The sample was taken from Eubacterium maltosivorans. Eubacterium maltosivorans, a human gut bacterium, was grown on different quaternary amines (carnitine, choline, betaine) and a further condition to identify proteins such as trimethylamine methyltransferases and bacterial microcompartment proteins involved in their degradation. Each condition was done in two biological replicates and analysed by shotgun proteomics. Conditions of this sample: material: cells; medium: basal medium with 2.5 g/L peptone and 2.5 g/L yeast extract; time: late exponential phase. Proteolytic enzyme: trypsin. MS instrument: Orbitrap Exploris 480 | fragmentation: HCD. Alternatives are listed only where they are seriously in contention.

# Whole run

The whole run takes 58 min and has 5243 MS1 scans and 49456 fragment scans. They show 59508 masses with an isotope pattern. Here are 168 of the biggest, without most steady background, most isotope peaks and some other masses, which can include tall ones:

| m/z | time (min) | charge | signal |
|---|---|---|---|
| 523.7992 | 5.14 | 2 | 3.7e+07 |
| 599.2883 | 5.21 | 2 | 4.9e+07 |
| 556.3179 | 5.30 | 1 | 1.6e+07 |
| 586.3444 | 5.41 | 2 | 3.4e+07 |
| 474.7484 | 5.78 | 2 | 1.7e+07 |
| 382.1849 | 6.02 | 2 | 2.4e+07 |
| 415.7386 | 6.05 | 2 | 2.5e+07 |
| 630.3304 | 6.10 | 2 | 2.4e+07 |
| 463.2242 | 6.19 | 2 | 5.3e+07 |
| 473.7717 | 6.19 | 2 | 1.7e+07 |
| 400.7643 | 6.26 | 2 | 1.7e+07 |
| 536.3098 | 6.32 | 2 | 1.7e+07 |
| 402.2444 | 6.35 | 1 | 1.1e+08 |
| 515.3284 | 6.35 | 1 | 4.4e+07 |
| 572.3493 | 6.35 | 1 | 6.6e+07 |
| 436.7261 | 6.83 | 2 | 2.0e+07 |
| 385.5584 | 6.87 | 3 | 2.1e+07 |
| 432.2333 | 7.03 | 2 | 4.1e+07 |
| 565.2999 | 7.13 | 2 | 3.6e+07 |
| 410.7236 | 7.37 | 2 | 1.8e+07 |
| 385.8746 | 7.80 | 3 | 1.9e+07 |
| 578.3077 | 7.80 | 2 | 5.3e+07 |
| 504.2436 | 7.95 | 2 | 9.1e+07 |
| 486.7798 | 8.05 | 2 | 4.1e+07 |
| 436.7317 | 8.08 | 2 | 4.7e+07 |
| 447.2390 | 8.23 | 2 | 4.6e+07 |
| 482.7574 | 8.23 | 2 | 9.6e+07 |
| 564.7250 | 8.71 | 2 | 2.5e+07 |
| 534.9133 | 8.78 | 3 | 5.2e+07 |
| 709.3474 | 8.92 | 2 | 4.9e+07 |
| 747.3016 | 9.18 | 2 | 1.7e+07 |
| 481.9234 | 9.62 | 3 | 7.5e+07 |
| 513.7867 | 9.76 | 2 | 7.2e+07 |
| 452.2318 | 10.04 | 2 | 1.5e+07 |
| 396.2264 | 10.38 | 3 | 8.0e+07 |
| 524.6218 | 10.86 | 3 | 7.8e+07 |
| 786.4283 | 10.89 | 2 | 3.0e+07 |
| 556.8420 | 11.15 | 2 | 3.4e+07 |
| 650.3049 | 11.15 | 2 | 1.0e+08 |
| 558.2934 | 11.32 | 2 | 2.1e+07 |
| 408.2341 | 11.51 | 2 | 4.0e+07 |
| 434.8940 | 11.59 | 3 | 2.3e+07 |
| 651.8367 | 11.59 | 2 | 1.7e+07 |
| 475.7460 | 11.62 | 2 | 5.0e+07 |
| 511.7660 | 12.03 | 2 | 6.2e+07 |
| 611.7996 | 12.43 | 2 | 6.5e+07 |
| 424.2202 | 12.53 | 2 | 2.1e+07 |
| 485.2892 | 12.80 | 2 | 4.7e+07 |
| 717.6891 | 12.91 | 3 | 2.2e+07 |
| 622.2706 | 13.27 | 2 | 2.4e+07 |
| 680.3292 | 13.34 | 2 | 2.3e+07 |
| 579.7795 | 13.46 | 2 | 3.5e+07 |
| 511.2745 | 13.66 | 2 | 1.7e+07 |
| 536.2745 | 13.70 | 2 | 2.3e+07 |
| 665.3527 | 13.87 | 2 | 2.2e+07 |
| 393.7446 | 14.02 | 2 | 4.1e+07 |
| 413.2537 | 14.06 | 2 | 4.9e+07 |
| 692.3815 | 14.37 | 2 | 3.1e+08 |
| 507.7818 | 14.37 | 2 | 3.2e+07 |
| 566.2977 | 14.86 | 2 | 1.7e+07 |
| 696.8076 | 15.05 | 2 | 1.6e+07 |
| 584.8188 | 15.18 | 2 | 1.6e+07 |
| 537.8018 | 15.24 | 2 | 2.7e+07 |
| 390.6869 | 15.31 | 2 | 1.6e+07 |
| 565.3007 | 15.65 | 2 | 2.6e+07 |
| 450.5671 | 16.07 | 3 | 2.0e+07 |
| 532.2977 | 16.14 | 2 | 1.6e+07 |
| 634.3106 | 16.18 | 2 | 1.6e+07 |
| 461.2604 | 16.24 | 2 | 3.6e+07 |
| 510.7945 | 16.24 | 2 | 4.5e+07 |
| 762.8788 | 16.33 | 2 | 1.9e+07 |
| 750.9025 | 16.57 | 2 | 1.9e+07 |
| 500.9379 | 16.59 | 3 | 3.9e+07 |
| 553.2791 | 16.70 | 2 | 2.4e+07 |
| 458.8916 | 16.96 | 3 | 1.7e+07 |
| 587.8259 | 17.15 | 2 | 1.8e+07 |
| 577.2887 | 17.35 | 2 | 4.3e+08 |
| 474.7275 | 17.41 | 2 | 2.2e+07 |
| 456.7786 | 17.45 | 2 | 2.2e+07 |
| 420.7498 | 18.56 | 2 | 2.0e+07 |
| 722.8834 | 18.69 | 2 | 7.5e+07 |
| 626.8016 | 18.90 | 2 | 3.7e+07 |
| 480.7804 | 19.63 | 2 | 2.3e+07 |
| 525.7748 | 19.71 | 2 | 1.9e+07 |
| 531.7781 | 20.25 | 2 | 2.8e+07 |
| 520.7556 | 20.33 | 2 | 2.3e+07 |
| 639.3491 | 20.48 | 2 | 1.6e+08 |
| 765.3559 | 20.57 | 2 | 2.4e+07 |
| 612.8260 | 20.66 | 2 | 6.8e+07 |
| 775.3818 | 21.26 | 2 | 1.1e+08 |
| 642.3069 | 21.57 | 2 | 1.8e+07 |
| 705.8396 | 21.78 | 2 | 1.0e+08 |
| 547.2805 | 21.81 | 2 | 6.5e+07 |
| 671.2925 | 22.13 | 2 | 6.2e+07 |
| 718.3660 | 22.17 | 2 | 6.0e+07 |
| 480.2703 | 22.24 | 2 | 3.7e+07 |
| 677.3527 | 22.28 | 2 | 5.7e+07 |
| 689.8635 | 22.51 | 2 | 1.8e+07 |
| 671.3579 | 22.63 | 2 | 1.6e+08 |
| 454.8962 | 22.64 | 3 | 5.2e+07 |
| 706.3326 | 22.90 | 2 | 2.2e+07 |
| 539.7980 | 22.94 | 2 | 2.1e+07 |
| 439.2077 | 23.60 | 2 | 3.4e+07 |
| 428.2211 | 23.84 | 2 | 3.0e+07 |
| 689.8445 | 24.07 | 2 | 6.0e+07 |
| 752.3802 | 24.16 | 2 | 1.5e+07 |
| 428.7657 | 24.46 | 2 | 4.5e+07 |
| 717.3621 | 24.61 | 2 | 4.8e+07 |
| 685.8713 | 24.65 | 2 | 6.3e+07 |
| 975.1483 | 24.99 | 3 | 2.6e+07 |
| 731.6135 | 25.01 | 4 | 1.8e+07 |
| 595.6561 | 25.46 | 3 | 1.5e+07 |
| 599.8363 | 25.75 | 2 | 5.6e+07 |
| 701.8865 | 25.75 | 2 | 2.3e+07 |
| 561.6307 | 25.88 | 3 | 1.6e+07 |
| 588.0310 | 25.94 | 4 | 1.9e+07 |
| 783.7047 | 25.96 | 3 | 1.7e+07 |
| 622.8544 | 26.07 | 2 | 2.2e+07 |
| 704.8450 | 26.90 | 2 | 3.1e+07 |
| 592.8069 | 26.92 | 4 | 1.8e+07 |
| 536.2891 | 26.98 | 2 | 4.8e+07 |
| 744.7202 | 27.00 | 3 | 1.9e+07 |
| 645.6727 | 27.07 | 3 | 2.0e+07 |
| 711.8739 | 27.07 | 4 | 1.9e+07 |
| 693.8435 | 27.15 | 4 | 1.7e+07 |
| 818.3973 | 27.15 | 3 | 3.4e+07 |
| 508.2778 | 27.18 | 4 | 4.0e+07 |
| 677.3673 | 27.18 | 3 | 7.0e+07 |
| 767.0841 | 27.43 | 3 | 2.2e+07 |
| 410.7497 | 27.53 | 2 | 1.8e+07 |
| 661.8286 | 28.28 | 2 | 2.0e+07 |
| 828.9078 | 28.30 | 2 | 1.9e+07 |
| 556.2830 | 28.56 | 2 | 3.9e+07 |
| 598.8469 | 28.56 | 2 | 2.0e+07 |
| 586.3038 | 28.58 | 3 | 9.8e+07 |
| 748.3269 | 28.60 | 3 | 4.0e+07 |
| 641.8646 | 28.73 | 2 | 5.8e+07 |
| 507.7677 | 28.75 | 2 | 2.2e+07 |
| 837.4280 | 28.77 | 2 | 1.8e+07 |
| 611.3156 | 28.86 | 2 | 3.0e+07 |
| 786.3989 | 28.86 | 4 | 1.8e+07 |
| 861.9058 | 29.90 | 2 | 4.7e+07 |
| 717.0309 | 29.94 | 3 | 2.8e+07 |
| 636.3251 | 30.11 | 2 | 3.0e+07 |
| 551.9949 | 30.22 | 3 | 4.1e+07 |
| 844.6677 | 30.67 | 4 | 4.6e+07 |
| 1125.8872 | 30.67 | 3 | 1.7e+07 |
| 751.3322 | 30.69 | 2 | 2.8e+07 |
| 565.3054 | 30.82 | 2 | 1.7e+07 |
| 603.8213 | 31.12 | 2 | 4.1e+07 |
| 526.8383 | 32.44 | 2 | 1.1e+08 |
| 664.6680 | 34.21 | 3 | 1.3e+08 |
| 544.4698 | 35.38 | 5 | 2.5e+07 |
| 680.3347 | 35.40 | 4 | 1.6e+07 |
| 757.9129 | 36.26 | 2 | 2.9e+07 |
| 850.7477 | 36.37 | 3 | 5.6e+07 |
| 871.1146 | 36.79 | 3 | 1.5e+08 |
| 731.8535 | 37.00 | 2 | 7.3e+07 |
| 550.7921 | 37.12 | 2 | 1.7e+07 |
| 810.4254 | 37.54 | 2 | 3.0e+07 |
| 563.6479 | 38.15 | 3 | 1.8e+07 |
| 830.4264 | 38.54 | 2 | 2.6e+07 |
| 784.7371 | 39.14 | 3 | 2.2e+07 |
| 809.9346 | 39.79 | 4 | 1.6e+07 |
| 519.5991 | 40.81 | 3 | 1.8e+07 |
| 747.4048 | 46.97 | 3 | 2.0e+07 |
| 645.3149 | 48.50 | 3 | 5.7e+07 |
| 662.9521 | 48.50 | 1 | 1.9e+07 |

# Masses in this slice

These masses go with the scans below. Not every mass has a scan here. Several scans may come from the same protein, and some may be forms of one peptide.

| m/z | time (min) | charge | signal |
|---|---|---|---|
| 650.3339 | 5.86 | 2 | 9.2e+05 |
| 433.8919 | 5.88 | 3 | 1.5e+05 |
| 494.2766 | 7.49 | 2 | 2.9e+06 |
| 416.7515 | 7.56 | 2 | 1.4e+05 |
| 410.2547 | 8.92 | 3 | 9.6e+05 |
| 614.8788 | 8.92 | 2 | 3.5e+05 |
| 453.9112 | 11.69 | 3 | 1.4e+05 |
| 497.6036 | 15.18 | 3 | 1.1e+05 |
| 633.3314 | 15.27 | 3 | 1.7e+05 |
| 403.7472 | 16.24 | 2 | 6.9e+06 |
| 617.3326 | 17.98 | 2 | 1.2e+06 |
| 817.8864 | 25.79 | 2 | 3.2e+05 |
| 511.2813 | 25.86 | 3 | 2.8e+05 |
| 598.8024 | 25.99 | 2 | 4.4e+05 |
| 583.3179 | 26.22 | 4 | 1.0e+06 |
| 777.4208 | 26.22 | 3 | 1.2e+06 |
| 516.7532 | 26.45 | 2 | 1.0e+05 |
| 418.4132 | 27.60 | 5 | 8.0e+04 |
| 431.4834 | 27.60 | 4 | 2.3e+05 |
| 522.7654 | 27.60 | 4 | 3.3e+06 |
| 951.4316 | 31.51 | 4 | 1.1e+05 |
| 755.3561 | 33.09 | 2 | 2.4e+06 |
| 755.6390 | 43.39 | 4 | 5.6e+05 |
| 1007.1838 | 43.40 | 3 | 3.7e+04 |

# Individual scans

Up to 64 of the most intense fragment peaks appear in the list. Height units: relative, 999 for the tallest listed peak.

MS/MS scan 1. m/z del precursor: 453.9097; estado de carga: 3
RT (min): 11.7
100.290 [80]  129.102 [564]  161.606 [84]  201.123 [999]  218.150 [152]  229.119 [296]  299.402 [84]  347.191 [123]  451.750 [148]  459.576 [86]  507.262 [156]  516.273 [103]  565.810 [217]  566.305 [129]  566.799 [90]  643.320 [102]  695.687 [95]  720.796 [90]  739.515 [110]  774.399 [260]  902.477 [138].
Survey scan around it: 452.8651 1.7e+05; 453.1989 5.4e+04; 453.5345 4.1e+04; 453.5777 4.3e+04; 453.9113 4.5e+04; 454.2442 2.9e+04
ID: DLVEKGQEIEAK via the M+1 peak
Assignment confidence: 99%
Protein: 4-hydroxy-3-methylbut-2-enyl diphosphate reductase (ispH, A0A2A5TA71)
Explained peaks:
129.102  y1-H2O
201.123  a2
218.150  y2
229.119  b2
347.191  y3
451.750  y8++
507.262  y9-H2O++
516.273  y9++
565.810  y10++
774.399  y7

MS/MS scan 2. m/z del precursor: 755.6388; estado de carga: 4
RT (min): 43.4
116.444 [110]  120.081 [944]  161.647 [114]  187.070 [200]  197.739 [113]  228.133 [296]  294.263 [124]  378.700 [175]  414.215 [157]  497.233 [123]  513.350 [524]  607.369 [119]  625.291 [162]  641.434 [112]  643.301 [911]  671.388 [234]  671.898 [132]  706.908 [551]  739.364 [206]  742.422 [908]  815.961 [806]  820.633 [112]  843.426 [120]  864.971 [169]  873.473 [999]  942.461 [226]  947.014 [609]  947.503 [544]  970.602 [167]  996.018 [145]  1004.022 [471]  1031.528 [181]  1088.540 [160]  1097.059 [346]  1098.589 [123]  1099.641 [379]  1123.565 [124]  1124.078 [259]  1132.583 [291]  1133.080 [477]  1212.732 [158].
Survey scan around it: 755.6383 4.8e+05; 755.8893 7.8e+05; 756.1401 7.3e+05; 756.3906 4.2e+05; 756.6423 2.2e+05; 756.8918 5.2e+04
ID: VQTANEIADANFDFAAEIEESLKPIRK
Assignment confidence: 99%
Protein: 4-hydroxy-3-methylbut-2-enyl diphosphate reductase (ispH, A0A2A5TA71)
Explained peaks:
120.081  imm. F
187.070  internal AD
228.133  b2
497.233  b5-NH3
513.350  y4
625.291  b6-H2O
641.434  y5
643.301  b6
671.388  y11++
706.908  y12++
739.364  b7-NH3
742.422  y13++
815.961  y14++
864.971  y15-NH3++
873.473  y15++
942.461  b9
947.014  y16++
970.602  y8
1004.022  y17++
1088.540  y19-NH3++
1097.059  y19++
1099.641  y9
1123.565  y20-H2O++
1124.078  y20-NH3++
1132.583  y20++
1133.080  y20++ iso1
1212.732  y10

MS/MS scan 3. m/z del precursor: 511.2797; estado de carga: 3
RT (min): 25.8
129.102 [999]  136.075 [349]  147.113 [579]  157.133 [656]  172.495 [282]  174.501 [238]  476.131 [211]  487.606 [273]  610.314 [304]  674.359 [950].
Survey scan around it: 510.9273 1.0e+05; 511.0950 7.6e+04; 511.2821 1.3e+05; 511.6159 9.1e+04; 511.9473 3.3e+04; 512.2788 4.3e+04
ID: ALKERPWEEFVK
Assignment confidence: 90%
Protein: 4-hydroxy-3-methylbut-2-enyl diphosphate reductase (ispH, A0A2A5TA71)
Explained peaks:
129.102  y1-H2O
147.113  y1
157.133  a2
610.314  y9++
674.359  y10++

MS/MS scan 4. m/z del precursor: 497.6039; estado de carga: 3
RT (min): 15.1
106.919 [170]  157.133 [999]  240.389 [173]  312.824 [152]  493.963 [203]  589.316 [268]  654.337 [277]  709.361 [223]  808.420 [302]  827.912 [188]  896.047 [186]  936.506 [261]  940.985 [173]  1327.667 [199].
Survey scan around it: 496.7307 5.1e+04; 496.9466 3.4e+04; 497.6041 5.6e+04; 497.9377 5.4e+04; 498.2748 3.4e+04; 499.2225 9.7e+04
ID: AIEAGIQVYNREK
Assignment confidence: 90%
Protein: Carbon monoxide dehydrogenase (CPZ25_018700, A0A4P9CCA5)
Explained peaks:
157.133  a2
589.316  y10++
709.361  y5
808.420  y6
936.506  y7
1327.667  b12-NH3

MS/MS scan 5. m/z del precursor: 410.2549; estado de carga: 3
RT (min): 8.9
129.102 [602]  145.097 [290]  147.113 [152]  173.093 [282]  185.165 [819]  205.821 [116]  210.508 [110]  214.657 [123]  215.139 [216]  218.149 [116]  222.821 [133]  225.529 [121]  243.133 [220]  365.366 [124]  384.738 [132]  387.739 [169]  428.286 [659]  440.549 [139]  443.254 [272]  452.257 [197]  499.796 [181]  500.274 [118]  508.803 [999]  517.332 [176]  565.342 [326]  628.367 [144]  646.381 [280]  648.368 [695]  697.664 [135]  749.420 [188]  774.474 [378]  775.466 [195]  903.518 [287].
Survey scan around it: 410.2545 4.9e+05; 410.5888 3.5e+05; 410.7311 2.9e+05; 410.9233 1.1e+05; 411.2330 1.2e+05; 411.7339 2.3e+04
ID: VILEKEIKEK
Assignment confidence: 99%
Protein: 4-hydroxy-3-methylbut-2-enyl diphosphate reductase (ispH, A0A2A5TA71)
Explained peaks:
129.102  y1-H2O
147.113  y1
185.165  a2
215.139  internal LE-CO
243.133  internal LE
387.739  y6++
443.254  y7-H2O++
452.257  y7++
499.796  y8-H2O++
500.274  internal LEKE
508.803  y8++
517.332  y4
565.342  y9++
628.367  y5-H2O
646.381  y5
774.474  y6
903.518  y7

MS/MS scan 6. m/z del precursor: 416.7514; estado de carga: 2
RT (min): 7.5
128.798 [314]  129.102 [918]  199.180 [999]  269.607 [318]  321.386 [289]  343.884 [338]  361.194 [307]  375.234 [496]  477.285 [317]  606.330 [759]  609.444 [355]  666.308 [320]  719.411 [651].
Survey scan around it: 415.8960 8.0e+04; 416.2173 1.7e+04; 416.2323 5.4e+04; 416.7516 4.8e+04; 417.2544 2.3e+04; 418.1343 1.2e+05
ID: LLEMAKK
Assignment confidence: 90%
Protein: Heme-binding protein (CPZ25_001905, A0A4P9C4F3)
Explained peaks:
129.102  y1-H2O
199.180  a2
477.285  y4
606.330  y5
719.411  y6

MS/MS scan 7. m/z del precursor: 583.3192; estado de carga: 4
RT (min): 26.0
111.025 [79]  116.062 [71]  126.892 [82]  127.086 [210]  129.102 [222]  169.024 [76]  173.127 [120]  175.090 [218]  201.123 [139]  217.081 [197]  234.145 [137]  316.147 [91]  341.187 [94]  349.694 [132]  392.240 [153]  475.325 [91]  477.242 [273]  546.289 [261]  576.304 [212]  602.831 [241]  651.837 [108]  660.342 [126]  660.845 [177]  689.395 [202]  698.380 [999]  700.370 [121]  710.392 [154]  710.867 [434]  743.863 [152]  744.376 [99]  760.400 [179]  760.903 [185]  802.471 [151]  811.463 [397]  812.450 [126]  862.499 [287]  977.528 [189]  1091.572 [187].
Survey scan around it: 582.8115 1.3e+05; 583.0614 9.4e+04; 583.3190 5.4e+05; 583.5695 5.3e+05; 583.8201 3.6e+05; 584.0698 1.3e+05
ID: LGDKVNAIVTDLNDGSGSVKLSK
Assignment confidence: 90%
Protein: 4-hydroxy-3-methylbut-2-enyl diphosphate reductase (ispH, A0A2A5TA71)
Explained peaks:
129.102  y1-H2O
173.127  internal VT-CO
201.123  internal VT
217.081  internal TD
234.145  y2
349.694  b7++
475.325  y4
546.289  y11++
602.831  y12++
651.837  y13-NH3++
660.342  y13++
660.845  y13++ iso1
698.380  b7
710.867  y14++
760.400  y15++
760.903  y15++ iso1
811.463  b8
862.499  y9
977.528  y10
1091.572  y11

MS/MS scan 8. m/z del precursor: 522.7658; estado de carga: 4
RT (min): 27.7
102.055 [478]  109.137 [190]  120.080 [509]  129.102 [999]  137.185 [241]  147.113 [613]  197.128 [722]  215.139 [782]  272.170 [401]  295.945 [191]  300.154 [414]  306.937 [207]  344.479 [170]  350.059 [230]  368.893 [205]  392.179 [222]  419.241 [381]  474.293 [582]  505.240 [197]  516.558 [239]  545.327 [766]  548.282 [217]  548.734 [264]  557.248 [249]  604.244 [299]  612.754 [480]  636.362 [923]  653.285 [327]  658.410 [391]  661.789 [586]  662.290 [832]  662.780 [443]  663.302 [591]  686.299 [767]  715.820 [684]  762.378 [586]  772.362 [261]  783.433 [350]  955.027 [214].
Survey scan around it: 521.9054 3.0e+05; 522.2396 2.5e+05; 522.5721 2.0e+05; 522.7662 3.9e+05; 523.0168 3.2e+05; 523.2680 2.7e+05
ID: KNDFTWKHDEELADLVK
Assignment confidence: 90%
Protein: 4-hydroxy-3-methylbut-2-enyl diphosphate reductase (ispH, A0A2A5TA71)
Explained peaks:
102.055  imm. E
120.080  imm. F
129.102  y1-H2O
147.113  y1
300.154  internal LAD
474.293  y4
505.240  b4
545.327  y5
658.410  y6
715.820  b11++
772.362  b12++

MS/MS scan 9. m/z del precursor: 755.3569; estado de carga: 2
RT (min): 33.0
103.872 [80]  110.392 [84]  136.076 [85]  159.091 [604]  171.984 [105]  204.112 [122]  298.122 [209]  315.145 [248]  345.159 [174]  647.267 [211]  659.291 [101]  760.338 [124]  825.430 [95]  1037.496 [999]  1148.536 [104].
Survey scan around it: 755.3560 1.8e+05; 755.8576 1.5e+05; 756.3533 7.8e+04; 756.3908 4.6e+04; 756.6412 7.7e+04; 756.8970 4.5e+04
ID: SAWQPDSFEAIMK
Assignment confidence: 90%
Protein: Triosephosphate isomerase (CPZ25_014530, A0A4P9CCL6)
Explained peaks:
159.091  imm. W
315.145  internal WQ
345.159  b3
647.267  internal PDSFEA
825.430  y7
1037.496  y9
1148.536  y10-NH3

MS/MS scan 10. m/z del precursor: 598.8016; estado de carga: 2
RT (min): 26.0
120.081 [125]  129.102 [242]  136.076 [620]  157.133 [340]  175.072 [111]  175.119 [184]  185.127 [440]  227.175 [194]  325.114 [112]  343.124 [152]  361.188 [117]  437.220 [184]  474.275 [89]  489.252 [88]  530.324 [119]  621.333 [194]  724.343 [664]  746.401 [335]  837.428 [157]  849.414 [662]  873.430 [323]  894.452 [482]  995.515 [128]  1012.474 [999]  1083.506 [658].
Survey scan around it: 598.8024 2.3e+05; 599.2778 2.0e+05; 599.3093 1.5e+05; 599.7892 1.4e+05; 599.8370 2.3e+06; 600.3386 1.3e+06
ID: IAYCSELLER
Assignment confidence: 99%
Protein: Carbon monoxide dehydrogenase (CPZ25_018700, A0A4P9CCA5)
Explained peaks:
136.076  imm. Y
157.133  a2
175.119  y1
185.127  b2
227.175  internal LL
530.324  y4
746.401  y6
849.414  y7
1012.474  y8
1083.506  y9
Likely also present: DSTGICFIGER (2+, m/z 599.28): y5 621.333, y6 724.343, y7 837.428, y8 894.452

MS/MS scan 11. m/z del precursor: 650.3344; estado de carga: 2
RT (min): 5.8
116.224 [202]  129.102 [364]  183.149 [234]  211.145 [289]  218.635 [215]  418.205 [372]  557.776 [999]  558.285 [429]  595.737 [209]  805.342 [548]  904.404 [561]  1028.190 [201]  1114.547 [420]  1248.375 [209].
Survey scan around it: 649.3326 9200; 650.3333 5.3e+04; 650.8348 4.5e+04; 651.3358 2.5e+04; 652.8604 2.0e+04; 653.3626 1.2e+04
ID: GKPLVNSADAGDR
Assignment confidence: 90%
Protein: Carbon monoxide dehydrogenase (CPZ25_018700, A0A4P9CCA5)
Explained peaks:
183.149  internal PL-CO
211.145  internal PL
418.205  y4
557.776  y11++
805.342  y8
904.404  y9
1114.547  y11

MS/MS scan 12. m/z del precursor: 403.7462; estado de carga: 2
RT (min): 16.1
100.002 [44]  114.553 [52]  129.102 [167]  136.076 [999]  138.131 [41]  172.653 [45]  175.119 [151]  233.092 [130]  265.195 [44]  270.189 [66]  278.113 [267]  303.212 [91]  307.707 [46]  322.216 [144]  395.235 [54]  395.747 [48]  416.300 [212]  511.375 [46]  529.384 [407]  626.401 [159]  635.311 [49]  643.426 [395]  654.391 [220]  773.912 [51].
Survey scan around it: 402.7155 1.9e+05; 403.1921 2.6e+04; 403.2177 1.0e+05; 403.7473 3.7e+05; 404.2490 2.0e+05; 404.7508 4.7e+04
ID: no confident match

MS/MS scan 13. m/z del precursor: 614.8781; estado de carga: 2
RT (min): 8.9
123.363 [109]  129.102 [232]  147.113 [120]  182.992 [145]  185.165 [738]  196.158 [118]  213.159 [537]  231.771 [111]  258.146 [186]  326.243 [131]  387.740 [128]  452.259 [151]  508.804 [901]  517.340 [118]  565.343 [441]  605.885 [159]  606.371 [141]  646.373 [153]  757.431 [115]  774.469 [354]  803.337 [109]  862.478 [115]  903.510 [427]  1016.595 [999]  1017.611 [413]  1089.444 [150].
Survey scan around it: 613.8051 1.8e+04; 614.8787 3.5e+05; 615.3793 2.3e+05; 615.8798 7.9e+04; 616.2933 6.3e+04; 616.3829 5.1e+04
Same neutral mass as scan 5, at another charge and at about the same time. Shared peaks include that scan's y4, y5, y6, y6++, y7, y7++, y8++ and y9++.
ID: VILEKEIKEK
Assignment confidence: 99%
Protein: 4-hydroxy-3-methylbut-2-enyl diphosphate reductase (ispH, A0A2A5TA71)
Explained peaks:
129.102  y1-H2O
147.113  y1
185.165  a2
213.159  b2
258.146  y2-H2O
326.243  b3
387.740  y6++
452.259  y7++
508.804  y8++
517.340  y4
565.343  y9++
606.371  p-NH3++
646.373  y5
774.469  y6
903.510  y7
1016.595  y8

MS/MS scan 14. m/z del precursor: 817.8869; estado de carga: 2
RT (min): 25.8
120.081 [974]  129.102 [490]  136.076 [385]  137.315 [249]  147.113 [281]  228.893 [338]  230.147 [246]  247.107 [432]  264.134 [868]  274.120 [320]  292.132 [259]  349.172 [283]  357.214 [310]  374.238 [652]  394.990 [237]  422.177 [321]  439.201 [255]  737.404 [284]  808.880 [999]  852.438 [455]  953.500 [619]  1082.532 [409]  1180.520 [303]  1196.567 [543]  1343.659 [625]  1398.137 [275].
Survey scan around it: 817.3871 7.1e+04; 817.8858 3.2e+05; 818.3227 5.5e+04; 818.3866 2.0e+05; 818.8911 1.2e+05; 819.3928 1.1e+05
ID: QYFNETDYTVNLK
Assignment confidence: 99%
Protein: Triosephosphate isomerase (CPZ25_014530, A0A4P9CCL6)
Explained peaks:
120.081  imm. F
129.102  y1-H2O
136.076  imm. Y
147.113  y1
264.134  a2
274.120  b2-H2O
292.132  b2
357.214  y3-NH3
374.238  y3
422.177  b3-NH3
439.201  b3
808.880  p-H2O++
852.438  y7
953.500  y8
1082.532  y9
1196.567  y10
1343.659  y11

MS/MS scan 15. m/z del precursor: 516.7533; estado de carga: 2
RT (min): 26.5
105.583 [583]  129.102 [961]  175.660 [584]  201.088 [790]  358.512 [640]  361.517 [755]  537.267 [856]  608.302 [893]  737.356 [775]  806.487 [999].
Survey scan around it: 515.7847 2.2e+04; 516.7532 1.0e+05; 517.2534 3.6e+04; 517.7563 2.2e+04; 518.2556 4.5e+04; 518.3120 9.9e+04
ID: (-17.03)-QLAEAFENK
Assignment confidence: 90%
Protein: 4-hydroxy-3-methylbut-2-enyl diphosphate reductase (ispH, A0A2A5TA71)
Explained peaks:
129.102  y1-H2O
537.267  y4
608.302  y5
737.356  y6

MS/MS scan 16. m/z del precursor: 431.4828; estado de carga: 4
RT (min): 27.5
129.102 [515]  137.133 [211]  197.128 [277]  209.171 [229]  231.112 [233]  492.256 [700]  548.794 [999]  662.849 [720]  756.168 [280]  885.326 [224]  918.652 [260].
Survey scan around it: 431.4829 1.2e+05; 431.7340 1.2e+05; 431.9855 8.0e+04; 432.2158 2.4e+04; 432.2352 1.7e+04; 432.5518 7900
ID: EIGVDILEIGHSERR
Assignment confidence: 60%
Other possibilities: other (prob. 40%)
Protein: Triosephosphate isomerase (CPZ25_014530, A0A4P9CCL6), if the peptide is right
Explained peaks:
492.256  y8++
548.794  y9++
662.849  y11++

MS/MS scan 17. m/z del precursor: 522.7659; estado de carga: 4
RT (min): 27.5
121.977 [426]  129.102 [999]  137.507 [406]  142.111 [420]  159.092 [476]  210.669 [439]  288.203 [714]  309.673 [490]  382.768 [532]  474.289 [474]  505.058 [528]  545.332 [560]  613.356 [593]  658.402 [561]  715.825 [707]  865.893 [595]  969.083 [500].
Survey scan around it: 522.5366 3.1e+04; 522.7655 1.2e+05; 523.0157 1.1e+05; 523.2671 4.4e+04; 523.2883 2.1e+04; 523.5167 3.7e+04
The same precursor as scan 8 and at about the same time. The peaks in common include that scan's b11++, y4, y5 and y6.
ID: KNDFTWKHDEELADLVK
Assignment confidence: 60%
Other possibilities: other (prob. 40%)
Protein: 4-hydroxy-3-methylbut-2-enyl diphosphate reductase (ispH, A0A2A5TA71), if the peptide is right
Explained peaks:
129.102  y1-H2O
159.092  imm. W
474.289  y4
545.332  y5
658.402  y6
715.825  b11++

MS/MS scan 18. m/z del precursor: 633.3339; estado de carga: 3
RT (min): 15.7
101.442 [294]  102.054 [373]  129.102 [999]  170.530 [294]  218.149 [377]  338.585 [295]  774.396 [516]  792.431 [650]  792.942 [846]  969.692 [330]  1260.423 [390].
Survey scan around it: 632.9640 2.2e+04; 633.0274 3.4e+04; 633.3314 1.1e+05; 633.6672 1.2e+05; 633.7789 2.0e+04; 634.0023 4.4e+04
ID: ANEPKDLVEKGQEIEAK
Assignment confidence: 60%
Other possibilities: other (prob. 40%)
Protein: 4-hydroxy-3-methylbut-2-enyl diphosphate reductase (ispH, A0A2A5TA71), if the peptide is right
Explained peaks:
102.054  imm. E
129.102  y1-H2O
218.149  y2
774.396  y7
792.431  y14++

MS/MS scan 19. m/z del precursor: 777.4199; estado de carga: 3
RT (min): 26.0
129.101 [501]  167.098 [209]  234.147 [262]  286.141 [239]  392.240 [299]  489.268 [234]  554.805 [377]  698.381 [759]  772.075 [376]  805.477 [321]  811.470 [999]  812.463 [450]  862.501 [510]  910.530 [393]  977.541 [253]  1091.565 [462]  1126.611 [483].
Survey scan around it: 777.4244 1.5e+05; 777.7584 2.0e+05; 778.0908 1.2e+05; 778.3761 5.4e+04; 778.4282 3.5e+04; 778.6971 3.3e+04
Same neutral mass as scan 7, at another charge and at about the same time. Recurring here: scan 7's b7, b8, y2, y9, y10 and y11.
ID: LGDKVNAIVTDLNDGSGSVKLSK
Assignment confidence: 90%
Protein: 4-hydroxy-3-methylbut-2-enyl diphosphate reductase (ispH, A0A2A5TA71)
Explained peaks:
129.101  y1-H2O
234.147  y2
286.141  b3
489.268  y10++
554.805  b11-H2O++
698.381  b7
805.477  y8
811.470  b8
862.501  y9
910.530  b9
977.541  y10
1091.565  y11
1126.611  b11

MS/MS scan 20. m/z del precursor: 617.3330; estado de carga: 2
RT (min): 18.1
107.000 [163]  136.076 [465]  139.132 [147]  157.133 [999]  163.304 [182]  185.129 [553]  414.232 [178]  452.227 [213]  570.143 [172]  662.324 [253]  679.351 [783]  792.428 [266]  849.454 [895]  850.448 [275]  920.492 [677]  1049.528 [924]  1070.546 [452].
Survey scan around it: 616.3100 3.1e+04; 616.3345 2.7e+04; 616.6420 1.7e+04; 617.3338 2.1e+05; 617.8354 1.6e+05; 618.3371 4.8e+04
ID: AIEAGIQVYNR
Assignment confidence: 99%
Protein: Carbon monoxide dehydrogenase (CPZ25_018700, A0A4P9CCA5)
Explained peaks:
136.076  imm. Y
157.133  a2
185.129  b2
452.227  y3
662.324  y5-NH3
679.351  y5
792.428  y6
849.454  y7
920.492  y8
1049.528  y9

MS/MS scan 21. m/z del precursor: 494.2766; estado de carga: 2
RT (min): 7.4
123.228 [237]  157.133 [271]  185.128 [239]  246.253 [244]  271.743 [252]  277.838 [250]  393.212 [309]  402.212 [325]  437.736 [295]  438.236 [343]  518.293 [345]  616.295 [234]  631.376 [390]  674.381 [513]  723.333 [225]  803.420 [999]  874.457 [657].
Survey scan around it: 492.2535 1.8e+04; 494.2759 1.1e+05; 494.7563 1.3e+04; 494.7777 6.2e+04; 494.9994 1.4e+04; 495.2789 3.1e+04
ID: IADGIEKGGK
Assignment confidence: 85%
Other possibilities: LAEELEKR (prob. 5%)
The fragments do not clearly separate these candidates.
Protein: Flavodoxin (CPZ25_006100, A0A4P9C694)
Explained peaks, taking the likeliest candidate:
157.133  a2
185.128  b2
393.212  y8-H2O++
402.212  y8++
437.736  y9++
518.293  y5
631.376  y6
803.420  y8
874.457  y9

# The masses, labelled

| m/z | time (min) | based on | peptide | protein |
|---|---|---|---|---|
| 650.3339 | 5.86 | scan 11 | GKPLVNSADAGDR | Carbon monoxide dehydrogenase (A0A4P9CCA5) |
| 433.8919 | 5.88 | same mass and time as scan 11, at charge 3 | GKPLVNSADAGDR | Carbon monoxide dehydrogenase (A0A4P9CCA5) |
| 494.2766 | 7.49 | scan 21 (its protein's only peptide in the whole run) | IADGIEKGGK | Flavodoxin (A0A4P9C694) (rests on one peptide) |
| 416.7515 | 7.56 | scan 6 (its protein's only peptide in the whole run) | LLEMAKK | Heme-binding protein (A0A4P9C4F3) (rests on one peptide) |
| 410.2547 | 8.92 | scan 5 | VILEKEIKEK | ispH |
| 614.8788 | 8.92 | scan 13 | VILEKEIKEK | ispH |
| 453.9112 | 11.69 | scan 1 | DLVEKGQEIEAK via the M+1 peak | ispH |
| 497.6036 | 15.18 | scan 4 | AIEAGIQVYNREK | Carbon monoxide dehydrogenase (A0A4P9CCA5) |
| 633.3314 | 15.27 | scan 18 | ANEPKDLVEKGQEIEAK (uncertain) | ispH, if the peptide is right |
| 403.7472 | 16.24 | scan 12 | not assigned | - |
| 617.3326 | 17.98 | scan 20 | AIEAGIQVYNR | Carbon monoxide dehydrogenase (A0A4P9CCA5) |
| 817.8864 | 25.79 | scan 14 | QYFNETDYTVNLK | Triosephosphate isomerase (A0A4P9CCL6) |
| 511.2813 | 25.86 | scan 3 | ALKERPWEEFVK | ispH |
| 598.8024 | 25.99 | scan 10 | IAYCSELLER | Carbon monoxide dehydrogenase (A0A4P9CCA5) |
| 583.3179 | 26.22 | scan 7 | LGDKVNAIVTDLNDGSGSVKLSK | ispH |
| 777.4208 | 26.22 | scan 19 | LGDKVNAIVTDLNDGSGSVKLSK | ispH |
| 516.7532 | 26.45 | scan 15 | (-17.03)-QLAEAFENK | ispH |
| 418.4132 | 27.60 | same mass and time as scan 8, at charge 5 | KNDFTWKHDEELADLVK | ispH |
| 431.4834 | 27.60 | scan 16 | EIGVDILEIGHSERR (uncertain) | Triosephosphate isomerase (A0A4P9CCL6), if the peptide is right |
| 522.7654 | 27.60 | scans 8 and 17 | KNDFTWKHDEELADLVK | ispH |
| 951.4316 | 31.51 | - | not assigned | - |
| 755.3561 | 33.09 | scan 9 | SAWQPDSFEAIMK | Triosephosphate isomerase (A0A4P9CCL6) |
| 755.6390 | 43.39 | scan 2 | VQTANEIADANFDFAAEIEESLKPIRK | ispH |
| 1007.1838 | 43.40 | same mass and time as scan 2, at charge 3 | VQTANEIADANFDFAAEIEESLKPIRK | ispH |

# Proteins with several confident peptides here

- Scans 1, 2, 3, 5, 7, 8, 13, 15 and 19: 7 peptides of 4-hydroxy-3-methylbut-2-enyl diphosphate reductase (ispH, A0A2A5TA71). These scans cover residues 297-323, 353-392, 403-411, 478-487, 546-557 and 574-585 of its 730 residues. Scans 17 and 18 may belong here too.
- Scans 4, 10, 11 and 20: 4 peptides of Carbon monoxide dehydrogenase (CPZ25_018700, A0A4P9CCA5). These scans cover residues 85-110 and 141-150 of its 261 residues.
- Scans 9 and 14: 2 peptides of Triosephosphate isomerase (CPZ25_014530, A0A4P9CCL6). These scans cover residues 102-114 and 238-250 of its 257 residues. Scan 16 may belong here too.